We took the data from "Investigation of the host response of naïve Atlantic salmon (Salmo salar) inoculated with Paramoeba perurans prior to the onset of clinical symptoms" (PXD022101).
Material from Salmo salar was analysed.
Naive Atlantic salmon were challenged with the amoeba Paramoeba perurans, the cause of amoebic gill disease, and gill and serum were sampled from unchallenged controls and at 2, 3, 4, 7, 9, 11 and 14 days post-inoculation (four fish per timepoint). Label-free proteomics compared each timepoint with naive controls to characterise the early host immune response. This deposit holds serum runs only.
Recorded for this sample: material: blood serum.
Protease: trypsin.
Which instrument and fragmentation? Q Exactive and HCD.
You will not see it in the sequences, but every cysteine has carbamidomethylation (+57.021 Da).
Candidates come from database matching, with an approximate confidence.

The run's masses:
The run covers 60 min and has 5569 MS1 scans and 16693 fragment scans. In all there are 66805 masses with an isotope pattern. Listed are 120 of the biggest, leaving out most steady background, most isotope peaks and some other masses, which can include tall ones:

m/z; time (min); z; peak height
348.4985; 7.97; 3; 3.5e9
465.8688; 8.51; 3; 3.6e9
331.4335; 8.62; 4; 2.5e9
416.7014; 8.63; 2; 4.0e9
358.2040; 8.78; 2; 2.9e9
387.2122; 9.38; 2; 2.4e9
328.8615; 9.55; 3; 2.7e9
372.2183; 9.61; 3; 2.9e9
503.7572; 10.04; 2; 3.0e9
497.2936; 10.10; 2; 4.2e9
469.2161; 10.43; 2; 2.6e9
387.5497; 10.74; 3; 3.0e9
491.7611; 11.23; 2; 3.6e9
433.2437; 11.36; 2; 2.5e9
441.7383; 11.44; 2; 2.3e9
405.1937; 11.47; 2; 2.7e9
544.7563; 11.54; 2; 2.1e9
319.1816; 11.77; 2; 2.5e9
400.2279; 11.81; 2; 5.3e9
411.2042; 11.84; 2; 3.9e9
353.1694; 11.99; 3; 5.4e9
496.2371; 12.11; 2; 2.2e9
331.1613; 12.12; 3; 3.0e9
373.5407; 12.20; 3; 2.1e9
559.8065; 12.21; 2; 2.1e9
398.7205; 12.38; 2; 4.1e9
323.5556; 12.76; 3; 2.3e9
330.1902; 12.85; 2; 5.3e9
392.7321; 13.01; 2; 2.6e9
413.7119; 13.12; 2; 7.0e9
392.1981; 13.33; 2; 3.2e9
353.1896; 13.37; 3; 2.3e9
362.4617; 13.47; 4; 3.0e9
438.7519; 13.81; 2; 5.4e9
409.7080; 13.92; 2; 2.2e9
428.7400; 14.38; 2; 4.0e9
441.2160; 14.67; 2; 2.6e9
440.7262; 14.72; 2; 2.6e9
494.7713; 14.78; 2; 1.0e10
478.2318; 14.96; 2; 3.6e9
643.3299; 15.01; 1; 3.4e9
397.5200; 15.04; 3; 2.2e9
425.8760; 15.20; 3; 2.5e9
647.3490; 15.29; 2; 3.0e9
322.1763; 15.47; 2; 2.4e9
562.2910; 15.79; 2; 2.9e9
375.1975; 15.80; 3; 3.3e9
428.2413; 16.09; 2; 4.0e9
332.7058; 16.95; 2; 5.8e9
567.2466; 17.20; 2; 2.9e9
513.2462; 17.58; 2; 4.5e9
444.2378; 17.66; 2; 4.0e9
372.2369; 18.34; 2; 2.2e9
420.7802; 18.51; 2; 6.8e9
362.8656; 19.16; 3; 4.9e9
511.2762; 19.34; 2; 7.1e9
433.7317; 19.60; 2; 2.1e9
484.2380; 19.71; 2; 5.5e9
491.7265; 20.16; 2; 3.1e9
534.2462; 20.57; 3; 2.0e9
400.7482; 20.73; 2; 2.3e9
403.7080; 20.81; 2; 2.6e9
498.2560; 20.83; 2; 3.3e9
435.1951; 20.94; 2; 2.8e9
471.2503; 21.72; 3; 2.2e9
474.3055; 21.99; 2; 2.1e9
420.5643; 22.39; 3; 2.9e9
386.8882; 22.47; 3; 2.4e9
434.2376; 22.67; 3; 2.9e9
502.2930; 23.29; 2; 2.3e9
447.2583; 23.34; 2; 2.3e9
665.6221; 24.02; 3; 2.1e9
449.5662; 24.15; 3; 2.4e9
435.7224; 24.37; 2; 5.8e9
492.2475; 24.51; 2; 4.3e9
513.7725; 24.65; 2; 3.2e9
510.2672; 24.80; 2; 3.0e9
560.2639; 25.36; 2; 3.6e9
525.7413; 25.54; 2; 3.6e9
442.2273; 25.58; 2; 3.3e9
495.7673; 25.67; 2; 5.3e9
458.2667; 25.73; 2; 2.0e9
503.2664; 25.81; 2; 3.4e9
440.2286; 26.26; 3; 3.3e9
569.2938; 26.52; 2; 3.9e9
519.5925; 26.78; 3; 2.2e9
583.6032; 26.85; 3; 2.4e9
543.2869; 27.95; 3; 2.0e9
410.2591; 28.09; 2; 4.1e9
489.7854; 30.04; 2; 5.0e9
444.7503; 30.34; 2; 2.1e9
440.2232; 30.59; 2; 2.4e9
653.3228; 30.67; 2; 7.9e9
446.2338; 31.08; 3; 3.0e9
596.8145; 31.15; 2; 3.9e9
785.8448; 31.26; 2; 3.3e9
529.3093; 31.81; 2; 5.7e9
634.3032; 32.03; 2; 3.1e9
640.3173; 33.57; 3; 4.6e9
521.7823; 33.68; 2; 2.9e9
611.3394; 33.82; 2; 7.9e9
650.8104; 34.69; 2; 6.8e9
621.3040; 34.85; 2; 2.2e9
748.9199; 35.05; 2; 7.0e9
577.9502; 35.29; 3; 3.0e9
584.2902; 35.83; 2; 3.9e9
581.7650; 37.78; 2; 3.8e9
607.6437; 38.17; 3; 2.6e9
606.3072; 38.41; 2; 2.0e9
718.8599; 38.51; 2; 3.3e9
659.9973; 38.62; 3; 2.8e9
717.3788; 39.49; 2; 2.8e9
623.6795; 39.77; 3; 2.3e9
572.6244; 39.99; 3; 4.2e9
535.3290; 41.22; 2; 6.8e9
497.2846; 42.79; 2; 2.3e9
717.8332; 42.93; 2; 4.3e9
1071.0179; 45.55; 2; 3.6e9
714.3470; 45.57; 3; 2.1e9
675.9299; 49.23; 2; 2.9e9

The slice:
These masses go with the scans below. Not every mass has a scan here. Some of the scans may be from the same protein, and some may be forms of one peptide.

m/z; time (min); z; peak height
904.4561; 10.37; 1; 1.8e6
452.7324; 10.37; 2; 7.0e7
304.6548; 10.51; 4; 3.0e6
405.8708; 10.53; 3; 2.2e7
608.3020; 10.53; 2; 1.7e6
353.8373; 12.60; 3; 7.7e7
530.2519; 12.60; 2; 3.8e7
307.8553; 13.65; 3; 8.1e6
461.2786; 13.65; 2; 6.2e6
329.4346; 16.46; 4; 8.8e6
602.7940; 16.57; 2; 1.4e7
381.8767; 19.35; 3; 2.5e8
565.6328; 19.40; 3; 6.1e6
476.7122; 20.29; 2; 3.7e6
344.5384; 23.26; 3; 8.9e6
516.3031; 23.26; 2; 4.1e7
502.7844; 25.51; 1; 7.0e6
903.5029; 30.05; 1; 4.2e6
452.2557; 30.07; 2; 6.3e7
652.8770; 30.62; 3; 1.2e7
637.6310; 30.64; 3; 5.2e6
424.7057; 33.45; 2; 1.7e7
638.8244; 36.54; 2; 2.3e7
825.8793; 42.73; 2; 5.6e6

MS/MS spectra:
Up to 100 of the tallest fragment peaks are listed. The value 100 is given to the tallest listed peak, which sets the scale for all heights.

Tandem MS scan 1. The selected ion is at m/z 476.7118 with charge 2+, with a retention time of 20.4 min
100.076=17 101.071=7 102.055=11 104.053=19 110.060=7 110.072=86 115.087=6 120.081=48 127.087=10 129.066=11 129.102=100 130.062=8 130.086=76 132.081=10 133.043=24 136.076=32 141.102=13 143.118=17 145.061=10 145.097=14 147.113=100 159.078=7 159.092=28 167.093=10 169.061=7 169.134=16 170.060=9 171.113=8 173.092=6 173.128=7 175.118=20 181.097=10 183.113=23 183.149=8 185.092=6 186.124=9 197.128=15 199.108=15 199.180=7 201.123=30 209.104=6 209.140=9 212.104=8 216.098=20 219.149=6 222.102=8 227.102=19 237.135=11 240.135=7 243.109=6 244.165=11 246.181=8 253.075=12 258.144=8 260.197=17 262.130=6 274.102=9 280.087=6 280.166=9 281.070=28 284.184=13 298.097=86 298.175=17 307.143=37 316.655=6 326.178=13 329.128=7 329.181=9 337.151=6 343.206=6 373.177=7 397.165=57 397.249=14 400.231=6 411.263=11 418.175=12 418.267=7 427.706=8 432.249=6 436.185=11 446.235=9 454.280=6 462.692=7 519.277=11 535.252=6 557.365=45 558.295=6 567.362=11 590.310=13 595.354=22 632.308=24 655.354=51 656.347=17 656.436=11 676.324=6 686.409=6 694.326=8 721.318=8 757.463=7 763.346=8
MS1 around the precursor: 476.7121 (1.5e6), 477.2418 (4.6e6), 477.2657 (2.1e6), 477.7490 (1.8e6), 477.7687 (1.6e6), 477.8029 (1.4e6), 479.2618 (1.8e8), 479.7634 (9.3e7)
Peak identities:
102.055 → imm(E)
129.102 → y1-H2O
130.086 → y1-NH3
133.043 → imm(C(cam))
147.113 → y1
240.135 → b2-H2O
258.144 → b2
307.143 → y2
418.175 → b3
436.185 → y3
535.252 → y4
Best hit: KECVECK
Certainty: 80%
Next best: anything else 20%

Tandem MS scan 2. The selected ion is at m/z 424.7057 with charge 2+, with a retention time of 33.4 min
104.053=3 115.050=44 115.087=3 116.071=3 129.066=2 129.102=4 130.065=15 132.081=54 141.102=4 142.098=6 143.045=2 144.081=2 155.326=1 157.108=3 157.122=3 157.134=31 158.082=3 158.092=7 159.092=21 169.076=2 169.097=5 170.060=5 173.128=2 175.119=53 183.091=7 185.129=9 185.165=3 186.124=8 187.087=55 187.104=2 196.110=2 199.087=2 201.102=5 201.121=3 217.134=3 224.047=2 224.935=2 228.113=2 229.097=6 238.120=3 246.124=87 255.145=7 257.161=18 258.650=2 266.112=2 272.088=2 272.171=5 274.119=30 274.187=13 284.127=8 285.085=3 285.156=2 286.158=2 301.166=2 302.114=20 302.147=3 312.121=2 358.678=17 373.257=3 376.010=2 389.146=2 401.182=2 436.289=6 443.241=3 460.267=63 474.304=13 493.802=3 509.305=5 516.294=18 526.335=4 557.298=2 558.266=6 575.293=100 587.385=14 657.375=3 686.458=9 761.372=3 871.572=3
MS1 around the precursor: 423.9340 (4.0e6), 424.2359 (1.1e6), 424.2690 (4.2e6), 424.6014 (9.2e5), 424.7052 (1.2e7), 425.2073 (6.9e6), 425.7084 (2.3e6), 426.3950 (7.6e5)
Peak identities:
104.053 → imm(M)
115.087 → a2
157.108 → y1-H2O
158.092 → y1-NH3
175.119 → y1
246.124 → a3
274.119 → b3
389.146 → b4
443.241 → y3-NH3
460.267 → y3
558.266 → y4-NH3
575.293 → y4
Best hit: AAMDRER
Certainty: 25%
Next best: anything else 75%

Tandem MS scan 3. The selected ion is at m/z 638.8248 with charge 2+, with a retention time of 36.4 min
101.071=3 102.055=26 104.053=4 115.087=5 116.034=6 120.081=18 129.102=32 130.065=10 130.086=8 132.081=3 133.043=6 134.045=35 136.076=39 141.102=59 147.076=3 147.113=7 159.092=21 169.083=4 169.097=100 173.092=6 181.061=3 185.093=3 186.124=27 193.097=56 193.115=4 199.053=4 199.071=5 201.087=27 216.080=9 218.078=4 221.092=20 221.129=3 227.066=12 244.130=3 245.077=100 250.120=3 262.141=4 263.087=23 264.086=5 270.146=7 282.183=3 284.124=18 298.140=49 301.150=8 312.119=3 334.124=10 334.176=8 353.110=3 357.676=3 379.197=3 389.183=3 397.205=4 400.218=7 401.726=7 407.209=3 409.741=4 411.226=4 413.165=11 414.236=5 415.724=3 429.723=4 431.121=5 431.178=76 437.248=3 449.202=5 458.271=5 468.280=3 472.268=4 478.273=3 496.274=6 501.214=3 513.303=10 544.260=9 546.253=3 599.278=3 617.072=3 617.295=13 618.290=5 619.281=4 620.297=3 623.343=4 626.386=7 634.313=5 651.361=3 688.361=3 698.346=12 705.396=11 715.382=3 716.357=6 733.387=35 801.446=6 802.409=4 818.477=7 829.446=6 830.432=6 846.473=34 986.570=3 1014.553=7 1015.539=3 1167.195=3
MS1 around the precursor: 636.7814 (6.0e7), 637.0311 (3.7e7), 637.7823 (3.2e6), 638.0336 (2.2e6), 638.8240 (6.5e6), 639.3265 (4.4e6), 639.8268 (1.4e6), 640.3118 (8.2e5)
Peak identities: nothing assigned
Best hit: none found

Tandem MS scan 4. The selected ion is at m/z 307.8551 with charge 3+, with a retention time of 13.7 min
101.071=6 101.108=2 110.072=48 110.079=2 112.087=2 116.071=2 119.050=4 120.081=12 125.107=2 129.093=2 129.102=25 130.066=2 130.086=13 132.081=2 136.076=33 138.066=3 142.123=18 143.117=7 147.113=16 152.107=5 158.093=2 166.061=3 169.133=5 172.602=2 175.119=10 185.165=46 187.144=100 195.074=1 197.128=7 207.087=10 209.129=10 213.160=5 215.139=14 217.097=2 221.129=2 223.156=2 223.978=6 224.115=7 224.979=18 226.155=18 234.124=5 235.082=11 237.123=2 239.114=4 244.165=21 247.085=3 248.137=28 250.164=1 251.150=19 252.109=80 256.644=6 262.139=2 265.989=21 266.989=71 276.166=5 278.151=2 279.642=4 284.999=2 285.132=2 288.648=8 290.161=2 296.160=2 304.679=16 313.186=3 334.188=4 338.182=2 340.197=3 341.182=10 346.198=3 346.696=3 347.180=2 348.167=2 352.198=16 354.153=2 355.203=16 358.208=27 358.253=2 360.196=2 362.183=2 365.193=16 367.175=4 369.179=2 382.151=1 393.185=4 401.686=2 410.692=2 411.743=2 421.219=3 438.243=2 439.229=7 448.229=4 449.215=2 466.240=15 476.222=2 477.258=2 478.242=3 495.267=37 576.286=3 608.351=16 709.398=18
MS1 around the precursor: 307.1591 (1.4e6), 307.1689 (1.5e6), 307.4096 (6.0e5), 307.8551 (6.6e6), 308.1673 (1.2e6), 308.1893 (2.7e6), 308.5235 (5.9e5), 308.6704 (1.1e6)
Peak identities:
101.108 → imm(K)
110.072 → imm(H)
129.102 → y1-H2O
130.086 → y1-NH3
147.113 → y1
185.165 → a2
213.160 → b2
226.155 → y2-H2O
244.165 → y2
248.137 → y4²⁺
304.679 → y5²⁺
334.188 → int TLH-H2O
340.197 → y3-H2O
341.182 → y3-NH3
346.198 → y6-H2O²⁺
352.198 → int TLH
355.203 → y6²⁺
358.208 → y3
365.193 → int LHN
411.743 → y7²⁺
466.240 → int TLHN
477.258 → y4-H2O
478.242 → y4-NH3
495.267 → y4
608.351 → y5
709.398 → y6
Best hit: VITLHNPK
Certainty: 99%

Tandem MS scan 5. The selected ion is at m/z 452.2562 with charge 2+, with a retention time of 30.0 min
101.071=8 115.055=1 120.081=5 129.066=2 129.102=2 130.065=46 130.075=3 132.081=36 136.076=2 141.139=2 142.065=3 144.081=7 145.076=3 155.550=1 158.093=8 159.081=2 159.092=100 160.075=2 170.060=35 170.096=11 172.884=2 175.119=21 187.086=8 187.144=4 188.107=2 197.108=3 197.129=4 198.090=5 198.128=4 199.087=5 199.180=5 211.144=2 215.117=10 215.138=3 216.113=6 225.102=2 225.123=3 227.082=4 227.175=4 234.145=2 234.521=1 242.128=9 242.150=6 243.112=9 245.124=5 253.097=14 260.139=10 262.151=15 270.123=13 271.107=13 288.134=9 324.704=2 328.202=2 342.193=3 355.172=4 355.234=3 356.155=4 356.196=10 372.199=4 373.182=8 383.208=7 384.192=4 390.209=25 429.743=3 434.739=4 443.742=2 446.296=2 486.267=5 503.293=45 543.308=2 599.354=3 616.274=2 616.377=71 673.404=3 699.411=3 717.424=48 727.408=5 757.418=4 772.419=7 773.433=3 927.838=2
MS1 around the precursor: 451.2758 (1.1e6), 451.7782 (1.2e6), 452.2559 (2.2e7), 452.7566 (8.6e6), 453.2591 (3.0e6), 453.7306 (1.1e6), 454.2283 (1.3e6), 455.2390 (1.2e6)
Peak identities:
101.071 → imm(Q)
158.093 → y1-NH3
159.092 → imm(W)
175.119 → y1
187.144 → int TL-CO
197.129 → int TL-H2O
199.180 → int LI-CO
215.138 → int TL
227.175 → int LI
242.150 → int IQ
245.124 → y2-NH3
260.139 → a2
262.151 → y2
270.123 → b2-H2O
288.134 → b2
355.234 → int LIQ
372.199 → y3-H2O
373.182 → y3-NH3
383.208 → b3-H2O
390.209 → y3
443.742 → p-NH3²⁺
486.267 → y4-NH3
503.293 → y4
599.354 → y5-NH3
616.377 → y5
699.411 → y6-H2O
717.424 → y6
Best hit: WTLIQSR
Certainty: 99%

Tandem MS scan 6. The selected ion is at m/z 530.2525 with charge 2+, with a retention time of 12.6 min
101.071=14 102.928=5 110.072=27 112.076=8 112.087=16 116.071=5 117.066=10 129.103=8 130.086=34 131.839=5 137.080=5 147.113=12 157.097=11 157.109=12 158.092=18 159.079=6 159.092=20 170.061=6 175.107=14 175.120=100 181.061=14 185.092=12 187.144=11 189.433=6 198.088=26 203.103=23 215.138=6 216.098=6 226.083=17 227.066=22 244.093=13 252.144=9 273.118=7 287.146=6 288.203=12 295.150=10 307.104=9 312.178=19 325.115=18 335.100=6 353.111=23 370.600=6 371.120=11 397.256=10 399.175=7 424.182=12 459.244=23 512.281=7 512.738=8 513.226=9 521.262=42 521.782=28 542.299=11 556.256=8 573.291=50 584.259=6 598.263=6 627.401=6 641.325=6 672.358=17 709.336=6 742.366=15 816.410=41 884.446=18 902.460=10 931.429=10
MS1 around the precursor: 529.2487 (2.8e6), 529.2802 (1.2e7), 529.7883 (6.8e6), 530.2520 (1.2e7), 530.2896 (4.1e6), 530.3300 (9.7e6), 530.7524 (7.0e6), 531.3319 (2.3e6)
Peak identities:
101.071 → a1
110.072 → imm(H)
112.087 → imm(R-NH3)
157.109 → y1-H2O
158.092 → y1-NH3
175.120 → y1
216.098 → a2
226.083 → b2-H2O
227.066 → b2-NH3
244.093 → b2
273.118 → a3
287.146 → y4²⁺
295.150 → y2-NH3
312.178 → y2
371.120 → b4-NH3
399.175 → int NFH
459.244 → y3
556.256 → y4-NH3
573.291 → y4
672.358 → y5
742.366 → y6-NH3
816.410 → y7
931.429 → y8
Best hit: QDGSVNFHR
Certainty: 99%

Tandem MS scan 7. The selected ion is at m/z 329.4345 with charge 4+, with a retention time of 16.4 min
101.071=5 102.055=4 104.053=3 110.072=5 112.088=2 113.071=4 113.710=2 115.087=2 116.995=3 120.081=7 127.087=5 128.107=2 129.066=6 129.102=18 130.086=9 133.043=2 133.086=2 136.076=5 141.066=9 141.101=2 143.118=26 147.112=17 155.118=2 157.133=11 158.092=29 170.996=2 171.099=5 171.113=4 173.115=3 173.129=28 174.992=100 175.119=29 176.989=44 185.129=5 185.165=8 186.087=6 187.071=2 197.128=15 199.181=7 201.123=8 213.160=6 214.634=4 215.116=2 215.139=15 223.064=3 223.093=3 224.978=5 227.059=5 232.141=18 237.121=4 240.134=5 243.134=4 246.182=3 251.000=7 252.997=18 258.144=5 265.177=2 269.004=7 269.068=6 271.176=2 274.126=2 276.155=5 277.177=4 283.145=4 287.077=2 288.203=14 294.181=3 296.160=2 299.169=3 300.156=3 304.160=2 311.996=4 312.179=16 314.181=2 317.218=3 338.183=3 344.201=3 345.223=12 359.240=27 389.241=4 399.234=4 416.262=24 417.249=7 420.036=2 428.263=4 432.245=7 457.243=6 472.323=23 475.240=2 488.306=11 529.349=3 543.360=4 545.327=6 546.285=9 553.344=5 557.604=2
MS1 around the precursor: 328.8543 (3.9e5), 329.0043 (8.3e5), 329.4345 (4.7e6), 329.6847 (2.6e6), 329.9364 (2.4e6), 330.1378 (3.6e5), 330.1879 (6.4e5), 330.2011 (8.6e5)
Peak identities:
101.071 → imm(Q)
102.055 → imm(E)
112.088 → imm(R-NH3)
136.076 → imm(Y)
158.092 → a2
173.115 → y3²⁺
175.119 → y1
186.087 → b2
215.116 → y2-NH3
232.141 → y2
314.181 → b3
345.223 → y3
457.243 → b8²⁺
Best hit: GQKYPLPEGIGR
Certainty: 55%
Next best: anything else 45%

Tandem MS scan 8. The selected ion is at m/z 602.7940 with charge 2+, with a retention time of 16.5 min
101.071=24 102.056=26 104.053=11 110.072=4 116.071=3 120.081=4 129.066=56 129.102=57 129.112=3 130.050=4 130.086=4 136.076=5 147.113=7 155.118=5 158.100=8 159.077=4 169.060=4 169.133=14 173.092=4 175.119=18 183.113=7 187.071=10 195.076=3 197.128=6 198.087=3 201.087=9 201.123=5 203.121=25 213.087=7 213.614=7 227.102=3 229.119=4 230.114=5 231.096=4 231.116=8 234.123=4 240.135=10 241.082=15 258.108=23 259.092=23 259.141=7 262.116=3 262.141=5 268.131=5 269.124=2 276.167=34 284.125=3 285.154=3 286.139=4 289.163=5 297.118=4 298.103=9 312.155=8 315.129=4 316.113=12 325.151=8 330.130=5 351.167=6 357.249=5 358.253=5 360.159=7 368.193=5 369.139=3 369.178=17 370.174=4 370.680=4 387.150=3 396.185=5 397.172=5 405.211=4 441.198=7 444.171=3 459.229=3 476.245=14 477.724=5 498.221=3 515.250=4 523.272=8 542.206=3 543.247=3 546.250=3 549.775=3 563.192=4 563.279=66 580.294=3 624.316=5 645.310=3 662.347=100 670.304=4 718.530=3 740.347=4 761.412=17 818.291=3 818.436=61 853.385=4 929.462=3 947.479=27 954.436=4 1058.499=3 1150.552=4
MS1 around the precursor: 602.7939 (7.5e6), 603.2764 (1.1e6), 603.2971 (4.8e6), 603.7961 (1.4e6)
Peak identities:
101.071 → a2
102.056 → imm(E)
129.066 → b2
129.112 → imm(R)
159.077 → int SA
169.060 → int EG-H2O
173.092 → int AE-CO
175.119 → y1
187.071 → int EG
201.087 → int AE
213.087 → int ET-H2O
230.114 → a3
231.096 → int ET
241.082 → int EE-H2O
258.108 → b3
259.092 → int EE
259.141 → y2-NH3
268.131 → int EGV-H2O
276.167 → y2
286.139 → int EGV
298.103 → int EEG-H2O
316.113 → int EEG
330.130 → int AEE
369.139 → b4-H2O
387.150 → b4
405.211 → y3
444.171 → b5
476.245 → y4
546.250 → y5-NH3
563.279 → y5
662.347 → y6
761.412 → y7
818.436 → y8
929.462 → y9-H2O
947.479 → y9
Best hit: GAEEGVVSAETR
Certainty: 99%

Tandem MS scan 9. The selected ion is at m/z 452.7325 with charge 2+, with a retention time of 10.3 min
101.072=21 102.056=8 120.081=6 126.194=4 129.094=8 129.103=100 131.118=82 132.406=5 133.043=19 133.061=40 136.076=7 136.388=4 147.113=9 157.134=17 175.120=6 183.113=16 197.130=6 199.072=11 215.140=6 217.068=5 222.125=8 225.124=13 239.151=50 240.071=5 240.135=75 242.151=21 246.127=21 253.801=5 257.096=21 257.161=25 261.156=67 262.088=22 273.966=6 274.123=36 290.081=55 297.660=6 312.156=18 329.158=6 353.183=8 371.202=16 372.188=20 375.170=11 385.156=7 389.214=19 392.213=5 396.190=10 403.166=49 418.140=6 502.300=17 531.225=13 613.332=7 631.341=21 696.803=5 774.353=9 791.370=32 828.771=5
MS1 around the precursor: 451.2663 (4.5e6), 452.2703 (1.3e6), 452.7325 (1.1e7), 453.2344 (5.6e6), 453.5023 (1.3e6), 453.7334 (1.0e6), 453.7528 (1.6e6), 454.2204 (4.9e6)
Peak identities:
101.072 → imm(Q)
102.056 → imm(E)
133.043 → imm(C(cam))
133.061 → y1
246.127 → a2
261.156 → y2
274.123 → b2
371.202 → y3-H2O
372.188 → y3-NH3
375.170 → a3
385.156 → b3-H2O
389.214 → y3
396.190 → y6²⁺
403.166 → b3
502.300 → y4
531.225 → int CEIQ
613.332 → y5-H2O
631.341 → y5
774.353 → y6-NH3
791.370 → y6
Best hit: ICEIQKN
Certainty: 99%

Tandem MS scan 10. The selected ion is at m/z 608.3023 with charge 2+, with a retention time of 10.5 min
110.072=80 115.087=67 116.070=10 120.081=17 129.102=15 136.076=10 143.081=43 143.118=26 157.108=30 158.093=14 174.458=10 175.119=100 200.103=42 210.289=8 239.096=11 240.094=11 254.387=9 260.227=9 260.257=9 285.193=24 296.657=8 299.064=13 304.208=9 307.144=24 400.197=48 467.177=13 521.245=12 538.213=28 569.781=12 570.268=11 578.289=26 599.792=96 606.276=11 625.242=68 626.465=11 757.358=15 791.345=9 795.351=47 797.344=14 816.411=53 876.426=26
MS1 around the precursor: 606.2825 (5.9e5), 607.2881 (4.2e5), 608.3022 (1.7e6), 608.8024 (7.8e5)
Compared with scan 6, this peptide measures about 156.10 Da heavier. Shared peaks include that scan's y1 and y7. Shifted by that mass: scan 6's b2 to 400.197 (b3 here).
Peak identities:
110.072 → imm(H)
120.081 → imm(F)
157.108 → y1-H2O
158.093 → y1-NH3
175.119 → y1
400.197 → b3
521.245 → b9²⁺
599.792 → p-NH3²⁺
757.358 → b7
816.411 → y7
Best hit: RQDGSVNFHR
Certainty: 85%
Next best: anything else 15%

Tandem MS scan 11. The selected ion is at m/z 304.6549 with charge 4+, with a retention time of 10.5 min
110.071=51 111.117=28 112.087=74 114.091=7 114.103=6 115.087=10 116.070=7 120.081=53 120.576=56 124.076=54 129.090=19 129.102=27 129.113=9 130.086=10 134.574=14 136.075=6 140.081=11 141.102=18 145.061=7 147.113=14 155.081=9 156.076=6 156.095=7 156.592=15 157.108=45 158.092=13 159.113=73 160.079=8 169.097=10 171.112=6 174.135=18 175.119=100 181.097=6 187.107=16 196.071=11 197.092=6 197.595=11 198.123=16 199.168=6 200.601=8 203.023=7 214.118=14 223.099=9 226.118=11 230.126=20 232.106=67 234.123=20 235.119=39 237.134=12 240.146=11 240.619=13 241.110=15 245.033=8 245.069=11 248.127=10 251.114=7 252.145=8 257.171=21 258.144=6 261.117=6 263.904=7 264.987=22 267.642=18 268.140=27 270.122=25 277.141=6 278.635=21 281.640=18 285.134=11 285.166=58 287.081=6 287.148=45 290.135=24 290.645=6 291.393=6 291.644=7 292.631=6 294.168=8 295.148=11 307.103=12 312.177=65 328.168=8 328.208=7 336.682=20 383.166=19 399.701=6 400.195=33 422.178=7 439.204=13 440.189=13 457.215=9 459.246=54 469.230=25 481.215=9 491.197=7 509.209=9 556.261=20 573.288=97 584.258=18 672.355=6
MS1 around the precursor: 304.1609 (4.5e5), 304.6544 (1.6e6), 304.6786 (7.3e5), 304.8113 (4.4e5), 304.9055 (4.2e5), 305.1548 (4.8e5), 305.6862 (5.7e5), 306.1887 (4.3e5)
Relative to scan 6, the neutral mass is about 156.10 Da heavier. Recurring here: scan 6's y1, y2, y3, y4, y4²⁺ and y5. Moved by the same mass: that scan's b2 to 400.195 (b3 here).
Peak identities:
110.071 → imm(H)
112.087 → imm(R-NH3)
120.081 → imm(F)
129.113 → a1
134.574 → b2-NH3²⁺
145.061 → int GS
156.592 → y2²⁺
157.108 → y1-H2O
158.092 → y1-NH3
159.113 → int SV-CO
169.097 → int SV-H2O
175.119 → y1
187.107 → int SV
200.601 → b3²⁺
214.118 → int VN
230.126 → y3²⁺
257.171 → a2
268.140 → b2-NH3
278.635 → y4-NH3²⁺
285.134 → int FH
285.166 → b2
287.148 → y4²⁺
294.168 → y2-H2O
295.148 → y2-NH3
312.177 → y2
328.168 → y5-NH3²⁺
336.682 → y5²⁺
383.166 → b3-NH3
399.701 → y7-H2O²⁺
400.195 → b3
439.204 → b4-H2O
440.189 → b4-NH3
457.215 → b4
459.246 → y3
556.261 → y4-NH3
573.288 → y4
672.355 → y5
Best hit: RQDGSVNFHR
Certainty: 99%

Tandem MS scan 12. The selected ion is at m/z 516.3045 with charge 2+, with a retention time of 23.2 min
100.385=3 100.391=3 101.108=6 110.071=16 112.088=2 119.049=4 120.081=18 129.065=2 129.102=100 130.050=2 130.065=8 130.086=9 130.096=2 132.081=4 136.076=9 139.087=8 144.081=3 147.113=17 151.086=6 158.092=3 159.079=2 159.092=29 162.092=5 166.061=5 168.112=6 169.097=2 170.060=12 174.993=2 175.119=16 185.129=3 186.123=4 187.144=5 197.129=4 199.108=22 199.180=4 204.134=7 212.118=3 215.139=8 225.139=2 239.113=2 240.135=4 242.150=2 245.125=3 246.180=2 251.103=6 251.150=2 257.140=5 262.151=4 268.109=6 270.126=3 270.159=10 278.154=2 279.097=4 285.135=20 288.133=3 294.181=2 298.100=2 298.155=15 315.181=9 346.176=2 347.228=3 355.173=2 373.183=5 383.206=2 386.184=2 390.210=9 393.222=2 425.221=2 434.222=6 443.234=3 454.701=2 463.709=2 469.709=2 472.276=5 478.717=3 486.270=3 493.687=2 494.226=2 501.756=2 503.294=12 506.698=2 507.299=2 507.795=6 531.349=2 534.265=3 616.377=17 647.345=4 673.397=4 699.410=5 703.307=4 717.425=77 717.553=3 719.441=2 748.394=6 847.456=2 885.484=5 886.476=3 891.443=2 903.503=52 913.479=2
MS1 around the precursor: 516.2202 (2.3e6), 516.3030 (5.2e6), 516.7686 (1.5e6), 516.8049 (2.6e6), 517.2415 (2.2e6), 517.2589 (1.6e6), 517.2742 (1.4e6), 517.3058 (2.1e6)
Against scan 5, this peptide measures about 128.10 Da heavier. Shared peaks include scan 5's y1, y2, y3, y4, y5 and y6.
Peak identities:
101.108 → a1
112.088 → imm(R-NH3)
158.092 → y1-NH3
159.092 → imm(W)
175.119 → y1
245.125 → y2-NH3
262.151 → y2
298.155 → b2-NH3
315.181 → b2
373.183 → y3-NH3
390.210 → y3
486.270 → y4-NH3
503.294 → y4
507.299 → p-H2O²⁺
507.795 → p-NH3²⁺
616.377 → y5
699.410 → y6-H2O
717.425 → y6
886.476 → y7-NH3
903.503 → y7
Best hit: KWTLIQSR
Certainty: 99%

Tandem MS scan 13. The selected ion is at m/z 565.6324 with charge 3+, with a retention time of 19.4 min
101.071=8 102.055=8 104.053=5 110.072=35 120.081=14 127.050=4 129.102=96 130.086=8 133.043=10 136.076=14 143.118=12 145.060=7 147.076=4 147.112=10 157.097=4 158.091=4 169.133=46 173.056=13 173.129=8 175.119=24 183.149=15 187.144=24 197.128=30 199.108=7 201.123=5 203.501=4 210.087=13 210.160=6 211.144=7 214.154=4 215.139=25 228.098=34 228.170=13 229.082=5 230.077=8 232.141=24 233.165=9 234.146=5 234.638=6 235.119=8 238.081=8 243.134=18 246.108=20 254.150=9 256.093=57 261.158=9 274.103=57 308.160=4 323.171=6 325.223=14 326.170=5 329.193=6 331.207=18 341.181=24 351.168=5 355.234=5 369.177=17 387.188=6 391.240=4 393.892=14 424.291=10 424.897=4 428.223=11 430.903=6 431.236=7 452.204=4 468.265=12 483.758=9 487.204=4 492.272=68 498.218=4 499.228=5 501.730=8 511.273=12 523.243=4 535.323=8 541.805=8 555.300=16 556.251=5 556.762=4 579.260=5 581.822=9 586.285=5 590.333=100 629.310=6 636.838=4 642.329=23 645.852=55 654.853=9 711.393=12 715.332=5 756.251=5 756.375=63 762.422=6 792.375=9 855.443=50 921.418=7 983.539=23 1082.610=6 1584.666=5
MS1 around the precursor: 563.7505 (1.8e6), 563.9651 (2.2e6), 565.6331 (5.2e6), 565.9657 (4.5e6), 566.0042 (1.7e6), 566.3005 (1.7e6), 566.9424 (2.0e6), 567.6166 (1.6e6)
Peak identities:
102.055 → imm(E)
110.072 → imm(H)
129.102 → int VG-CO
145.060 → a2
157.097 → int VG
158.091 → y1-NH3
169.133 → int PV-CO
173.056 → b2
175.119 → y1
187.144 → int TL-CO
197.128 → int PV
215.139 → int TL
228.170 → int VK
232.141 → y2
234.638 → y4²⁺
243.134 → int LE
246.108 → a3
256.093 → b3-H2O
274.103 → b3
308.160 → int EPV-H2O
325.223 → int PVK
326.170 → int EPV
331.207 → y3
369.177 → b4-H2O
387.188 → b4
424.291 → int PVKV
428.223 → y8²⁺
468.265 → y4
483.758 → y9-NH3²⁺
492.272 → y9²⁺
498.218 → b5-H2O
541.805 → y10²⁺
555.300 → y5
581.822 → y11-NH3²⁺
590.333 → y11²⁺
642.329 → y6
645.852 → y12-H2O²⁺
654.853 → y12²⁺
711.393 → y13²⁺
756.375 → y7
855.443 → y8
983.539 → y9
1082.610 → y10
Best hit: DGTLEPVKVNSSHVGR
Certainty: 99%

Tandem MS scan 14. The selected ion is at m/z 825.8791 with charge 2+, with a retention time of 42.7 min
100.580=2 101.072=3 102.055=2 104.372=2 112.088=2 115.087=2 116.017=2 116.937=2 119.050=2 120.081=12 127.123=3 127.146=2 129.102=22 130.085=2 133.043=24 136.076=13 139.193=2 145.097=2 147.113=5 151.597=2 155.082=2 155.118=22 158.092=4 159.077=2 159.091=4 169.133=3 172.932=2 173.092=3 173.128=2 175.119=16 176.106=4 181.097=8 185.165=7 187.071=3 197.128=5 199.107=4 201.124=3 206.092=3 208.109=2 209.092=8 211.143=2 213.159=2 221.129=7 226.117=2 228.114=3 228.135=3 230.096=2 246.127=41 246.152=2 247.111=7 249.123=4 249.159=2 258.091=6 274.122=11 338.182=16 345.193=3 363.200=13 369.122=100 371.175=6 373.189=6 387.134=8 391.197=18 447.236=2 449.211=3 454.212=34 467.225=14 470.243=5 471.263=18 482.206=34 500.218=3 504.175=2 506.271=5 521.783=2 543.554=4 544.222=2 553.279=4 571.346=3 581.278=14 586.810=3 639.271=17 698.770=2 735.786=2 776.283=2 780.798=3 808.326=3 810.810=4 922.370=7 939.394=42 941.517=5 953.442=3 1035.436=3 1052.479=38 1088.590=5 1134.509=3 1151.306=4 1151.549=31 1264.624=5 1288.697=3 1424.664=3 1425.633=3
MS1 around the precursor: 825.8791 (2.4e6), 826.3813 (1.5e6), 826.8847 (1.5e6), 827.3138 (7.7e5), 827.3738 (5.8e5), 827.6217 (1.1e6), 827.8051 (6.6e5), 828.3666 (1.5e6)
Peak identities:
102.055 → a1
112.088 → imm(R-NH3)
133.043 → imm(C(cam))
136.076 → imm(Y)
158.092 → y1-NH3
159.091 → imm(W)
175.119 → y1
185.165 → int IV-CO
199.107 → a2
209.092 → b2-H2O
213.159 → int IV
228.135 → int IN
230.096 → int PC-CO
246.127 → int CI-CO
258.091 → int PC
274.122 → int CI
338.182 → y2
369.122 → b3-H2O
371.175 → int PCI
373.189 → int CIV
387.134 → b3
449.211 → y3-H2O
467.225 → y3
470.243 → int PCIV
482.206 → b4-H2O
500.218 → b4
581.278 → b5-H2O
639.271 → y5
808.326 → y6-NH3
922.370 → y7-NH3
939.394 → y7
1052.479 → y8
1151.549 → y9
1264.624 → y10
1424.664 → y11
Best hit: EPCIVINWGDEYR
Certainty: 99%

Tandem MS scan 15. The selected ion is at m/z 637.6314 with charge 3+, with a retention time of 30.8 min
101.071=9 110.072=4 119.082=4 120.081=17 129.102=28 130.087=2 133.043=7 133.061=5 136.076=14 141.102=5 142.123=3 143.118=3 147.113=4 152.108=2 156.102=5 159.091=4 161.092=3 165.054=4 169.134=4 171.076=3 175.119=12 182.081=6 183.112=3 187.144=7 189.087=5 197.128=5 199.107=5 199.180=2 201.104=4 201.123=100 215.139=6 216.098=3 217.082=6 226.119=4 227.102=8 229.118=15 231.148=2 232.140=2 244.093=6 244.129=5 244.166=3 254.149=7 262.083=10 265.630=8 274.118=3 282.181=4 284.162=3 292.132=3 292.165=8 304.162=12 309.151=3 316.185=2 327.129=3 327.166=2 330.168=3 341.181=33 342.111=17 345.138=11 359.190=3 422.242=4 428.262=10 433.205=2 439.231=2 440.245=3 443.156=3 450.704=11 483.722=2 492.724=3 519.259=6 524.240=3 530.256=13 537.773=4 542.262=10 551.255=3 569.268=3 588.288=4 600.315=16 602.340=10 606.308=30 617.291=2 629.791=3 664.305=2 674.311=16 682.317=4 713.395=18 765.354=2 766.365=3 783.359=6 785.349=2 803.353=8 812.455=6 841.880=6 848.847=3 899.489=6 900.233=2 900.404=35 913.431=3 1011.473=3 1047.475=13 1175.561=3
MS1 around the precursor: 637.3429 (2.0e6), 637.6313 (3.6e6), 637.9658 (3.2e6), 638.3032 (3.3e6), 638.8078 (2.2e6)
Peak identities:
101.071 → imm(Q)
120.081 → imm(F)
136.076 → imm(Y)
175.119 → y1
187.144 → int IT-CO
189.087 → int TD-CO
197.128 → int IT-H2O
199.107 → int PE-CO
201.123 → a2
215.139 → int IT
216.098 → int DQ-CO
217.082 → int TD
227.102 → int PE
229.118 → b2
244.093 → int DQ
265.630 → y4²⁺
292.165 → int YK
304.162 → y2
309.151 → y5²⁺
327.129 → int TDQ-H2O
330.168 → b3
345.138 → int TDQ
433.205 → y3
439.231 → int YKF
450.704 → y8²⁺
524.240 → y9²⁺
530.256 → y4
588.288 → y10²⁺
617.291 → y5
674.311 → y6
682.317 → b12-H2O²⁺
785.349 → y7-H2O
803.353 → y7
841.880 → y14²⁺
900.404 → y8
1011.473 → b8
1047.475 → y9
1175.561 → y10
Best hit: DITDQYKFPEGSPEER
Certainty: 99%

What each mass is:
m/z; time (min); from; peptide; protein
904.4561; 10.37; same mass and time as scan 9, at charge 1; ICEIQKN; AJL2
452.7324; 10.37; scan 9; ICEIQKN; AJL2
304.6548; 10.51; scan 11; RQDGSVNFHR; Microfibril-associated glycoprotein 4-like isoform X1 (A0A1S3QCJ5)
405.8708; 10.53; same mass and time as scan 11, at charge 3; RQDGSVNFHR; Microfibril-associated glycoprotein 4-like isoform X1 (A0A1S3QCJ5)
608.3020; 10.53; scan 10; RQDGSVNFHR; Microfibril-associated glycoprotein 4-like isoform X1 (A0A1S3QCJ5)
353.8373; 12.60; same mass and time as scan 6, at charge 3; QDGSVNFHR; Microfibril-associated glycoprotein 4-like isoform X1 (A0A1S3QCJ5)
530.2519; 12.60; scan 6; QDGSVNFHR; Microfibril-associated glycoprotein 4-like isoform X1 (A0A1S3QCJ5)
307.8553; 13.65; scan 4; VITLHNPK; F13A
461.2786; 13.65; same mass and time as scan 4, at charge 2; VITLHNPK; F13A
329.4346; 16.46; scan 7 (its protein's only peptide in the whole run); GQKYPLPEGIGR (uncertain); Rab-like protein 6 isoform X1 (A0A1S3NP85), if the peptide is right (rests on one peptide)
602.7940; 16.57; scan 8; GAEEGVVSAETR; a variant or close relative of AJL2
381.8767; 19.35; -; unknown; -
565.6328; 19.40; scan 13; DGTLEPVKVNSSHVGR; F13A
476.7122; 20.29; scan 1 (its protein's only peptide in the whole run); KECVECK (uncertain); Integrin beta (A0A1S3NGG3), if the peptide is right (rests on one peptide)
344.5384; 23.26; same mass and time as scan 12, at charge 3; KWTLIQSR; Microfibril-associated glycoprotein 4-like isoform X1 (A0A1S3QCJ5)
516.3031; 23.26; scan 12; KWTLIQSR; Microfibril-associated glycoprotein 4-like isoform X1 (A0A1S3QCJ5)
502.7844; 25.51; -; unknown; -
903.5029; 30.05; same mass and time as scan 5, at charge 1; WTLIQSR; Microfibril-associated glycoprotein 4-like isoform X1 (A0A1S3QCJ5)
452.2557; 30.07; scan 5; WTLIQSR; Microfibril-associated glycoprotein 4-like isoform X1 (A0A1S3QCJ5)
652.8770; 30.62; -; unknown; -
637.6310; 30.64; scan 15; DITDQYKFPEGSPEER; F13A
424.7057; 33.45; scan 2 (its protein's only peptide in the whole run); AAMDRER (only a guess); Myb/SANT-like DNA-binding domain-containing protein (A0A1S3MKW9), if the peptide is right (rests on one peptide)
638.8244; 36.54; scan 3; unknown; -
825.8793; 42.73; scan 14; EPCIVINWGDEYR; AJL2

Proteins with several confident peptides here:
- Scans 4, 13 and 15: 3 peptides of protein-glutamine gamma-glutamyltransferase (F13A, C0H9Z9). These scans cover residues 456-471, 485-500 and 629-636 of its 732 residues.
- Scans 5, 6, 10, 11 and 12: 4 peptides of Microfibril-associated glycoprotein 4-like isoform X1 (LOC106591053, A0A1S3QCJ5). These scans cover residues 63-79 of its 236 residues.
- Scans 8, 9 and 14: 3 peptides of Lactose-binding lectin l-2 (AJL2, Q800Z5) or of its close relatives.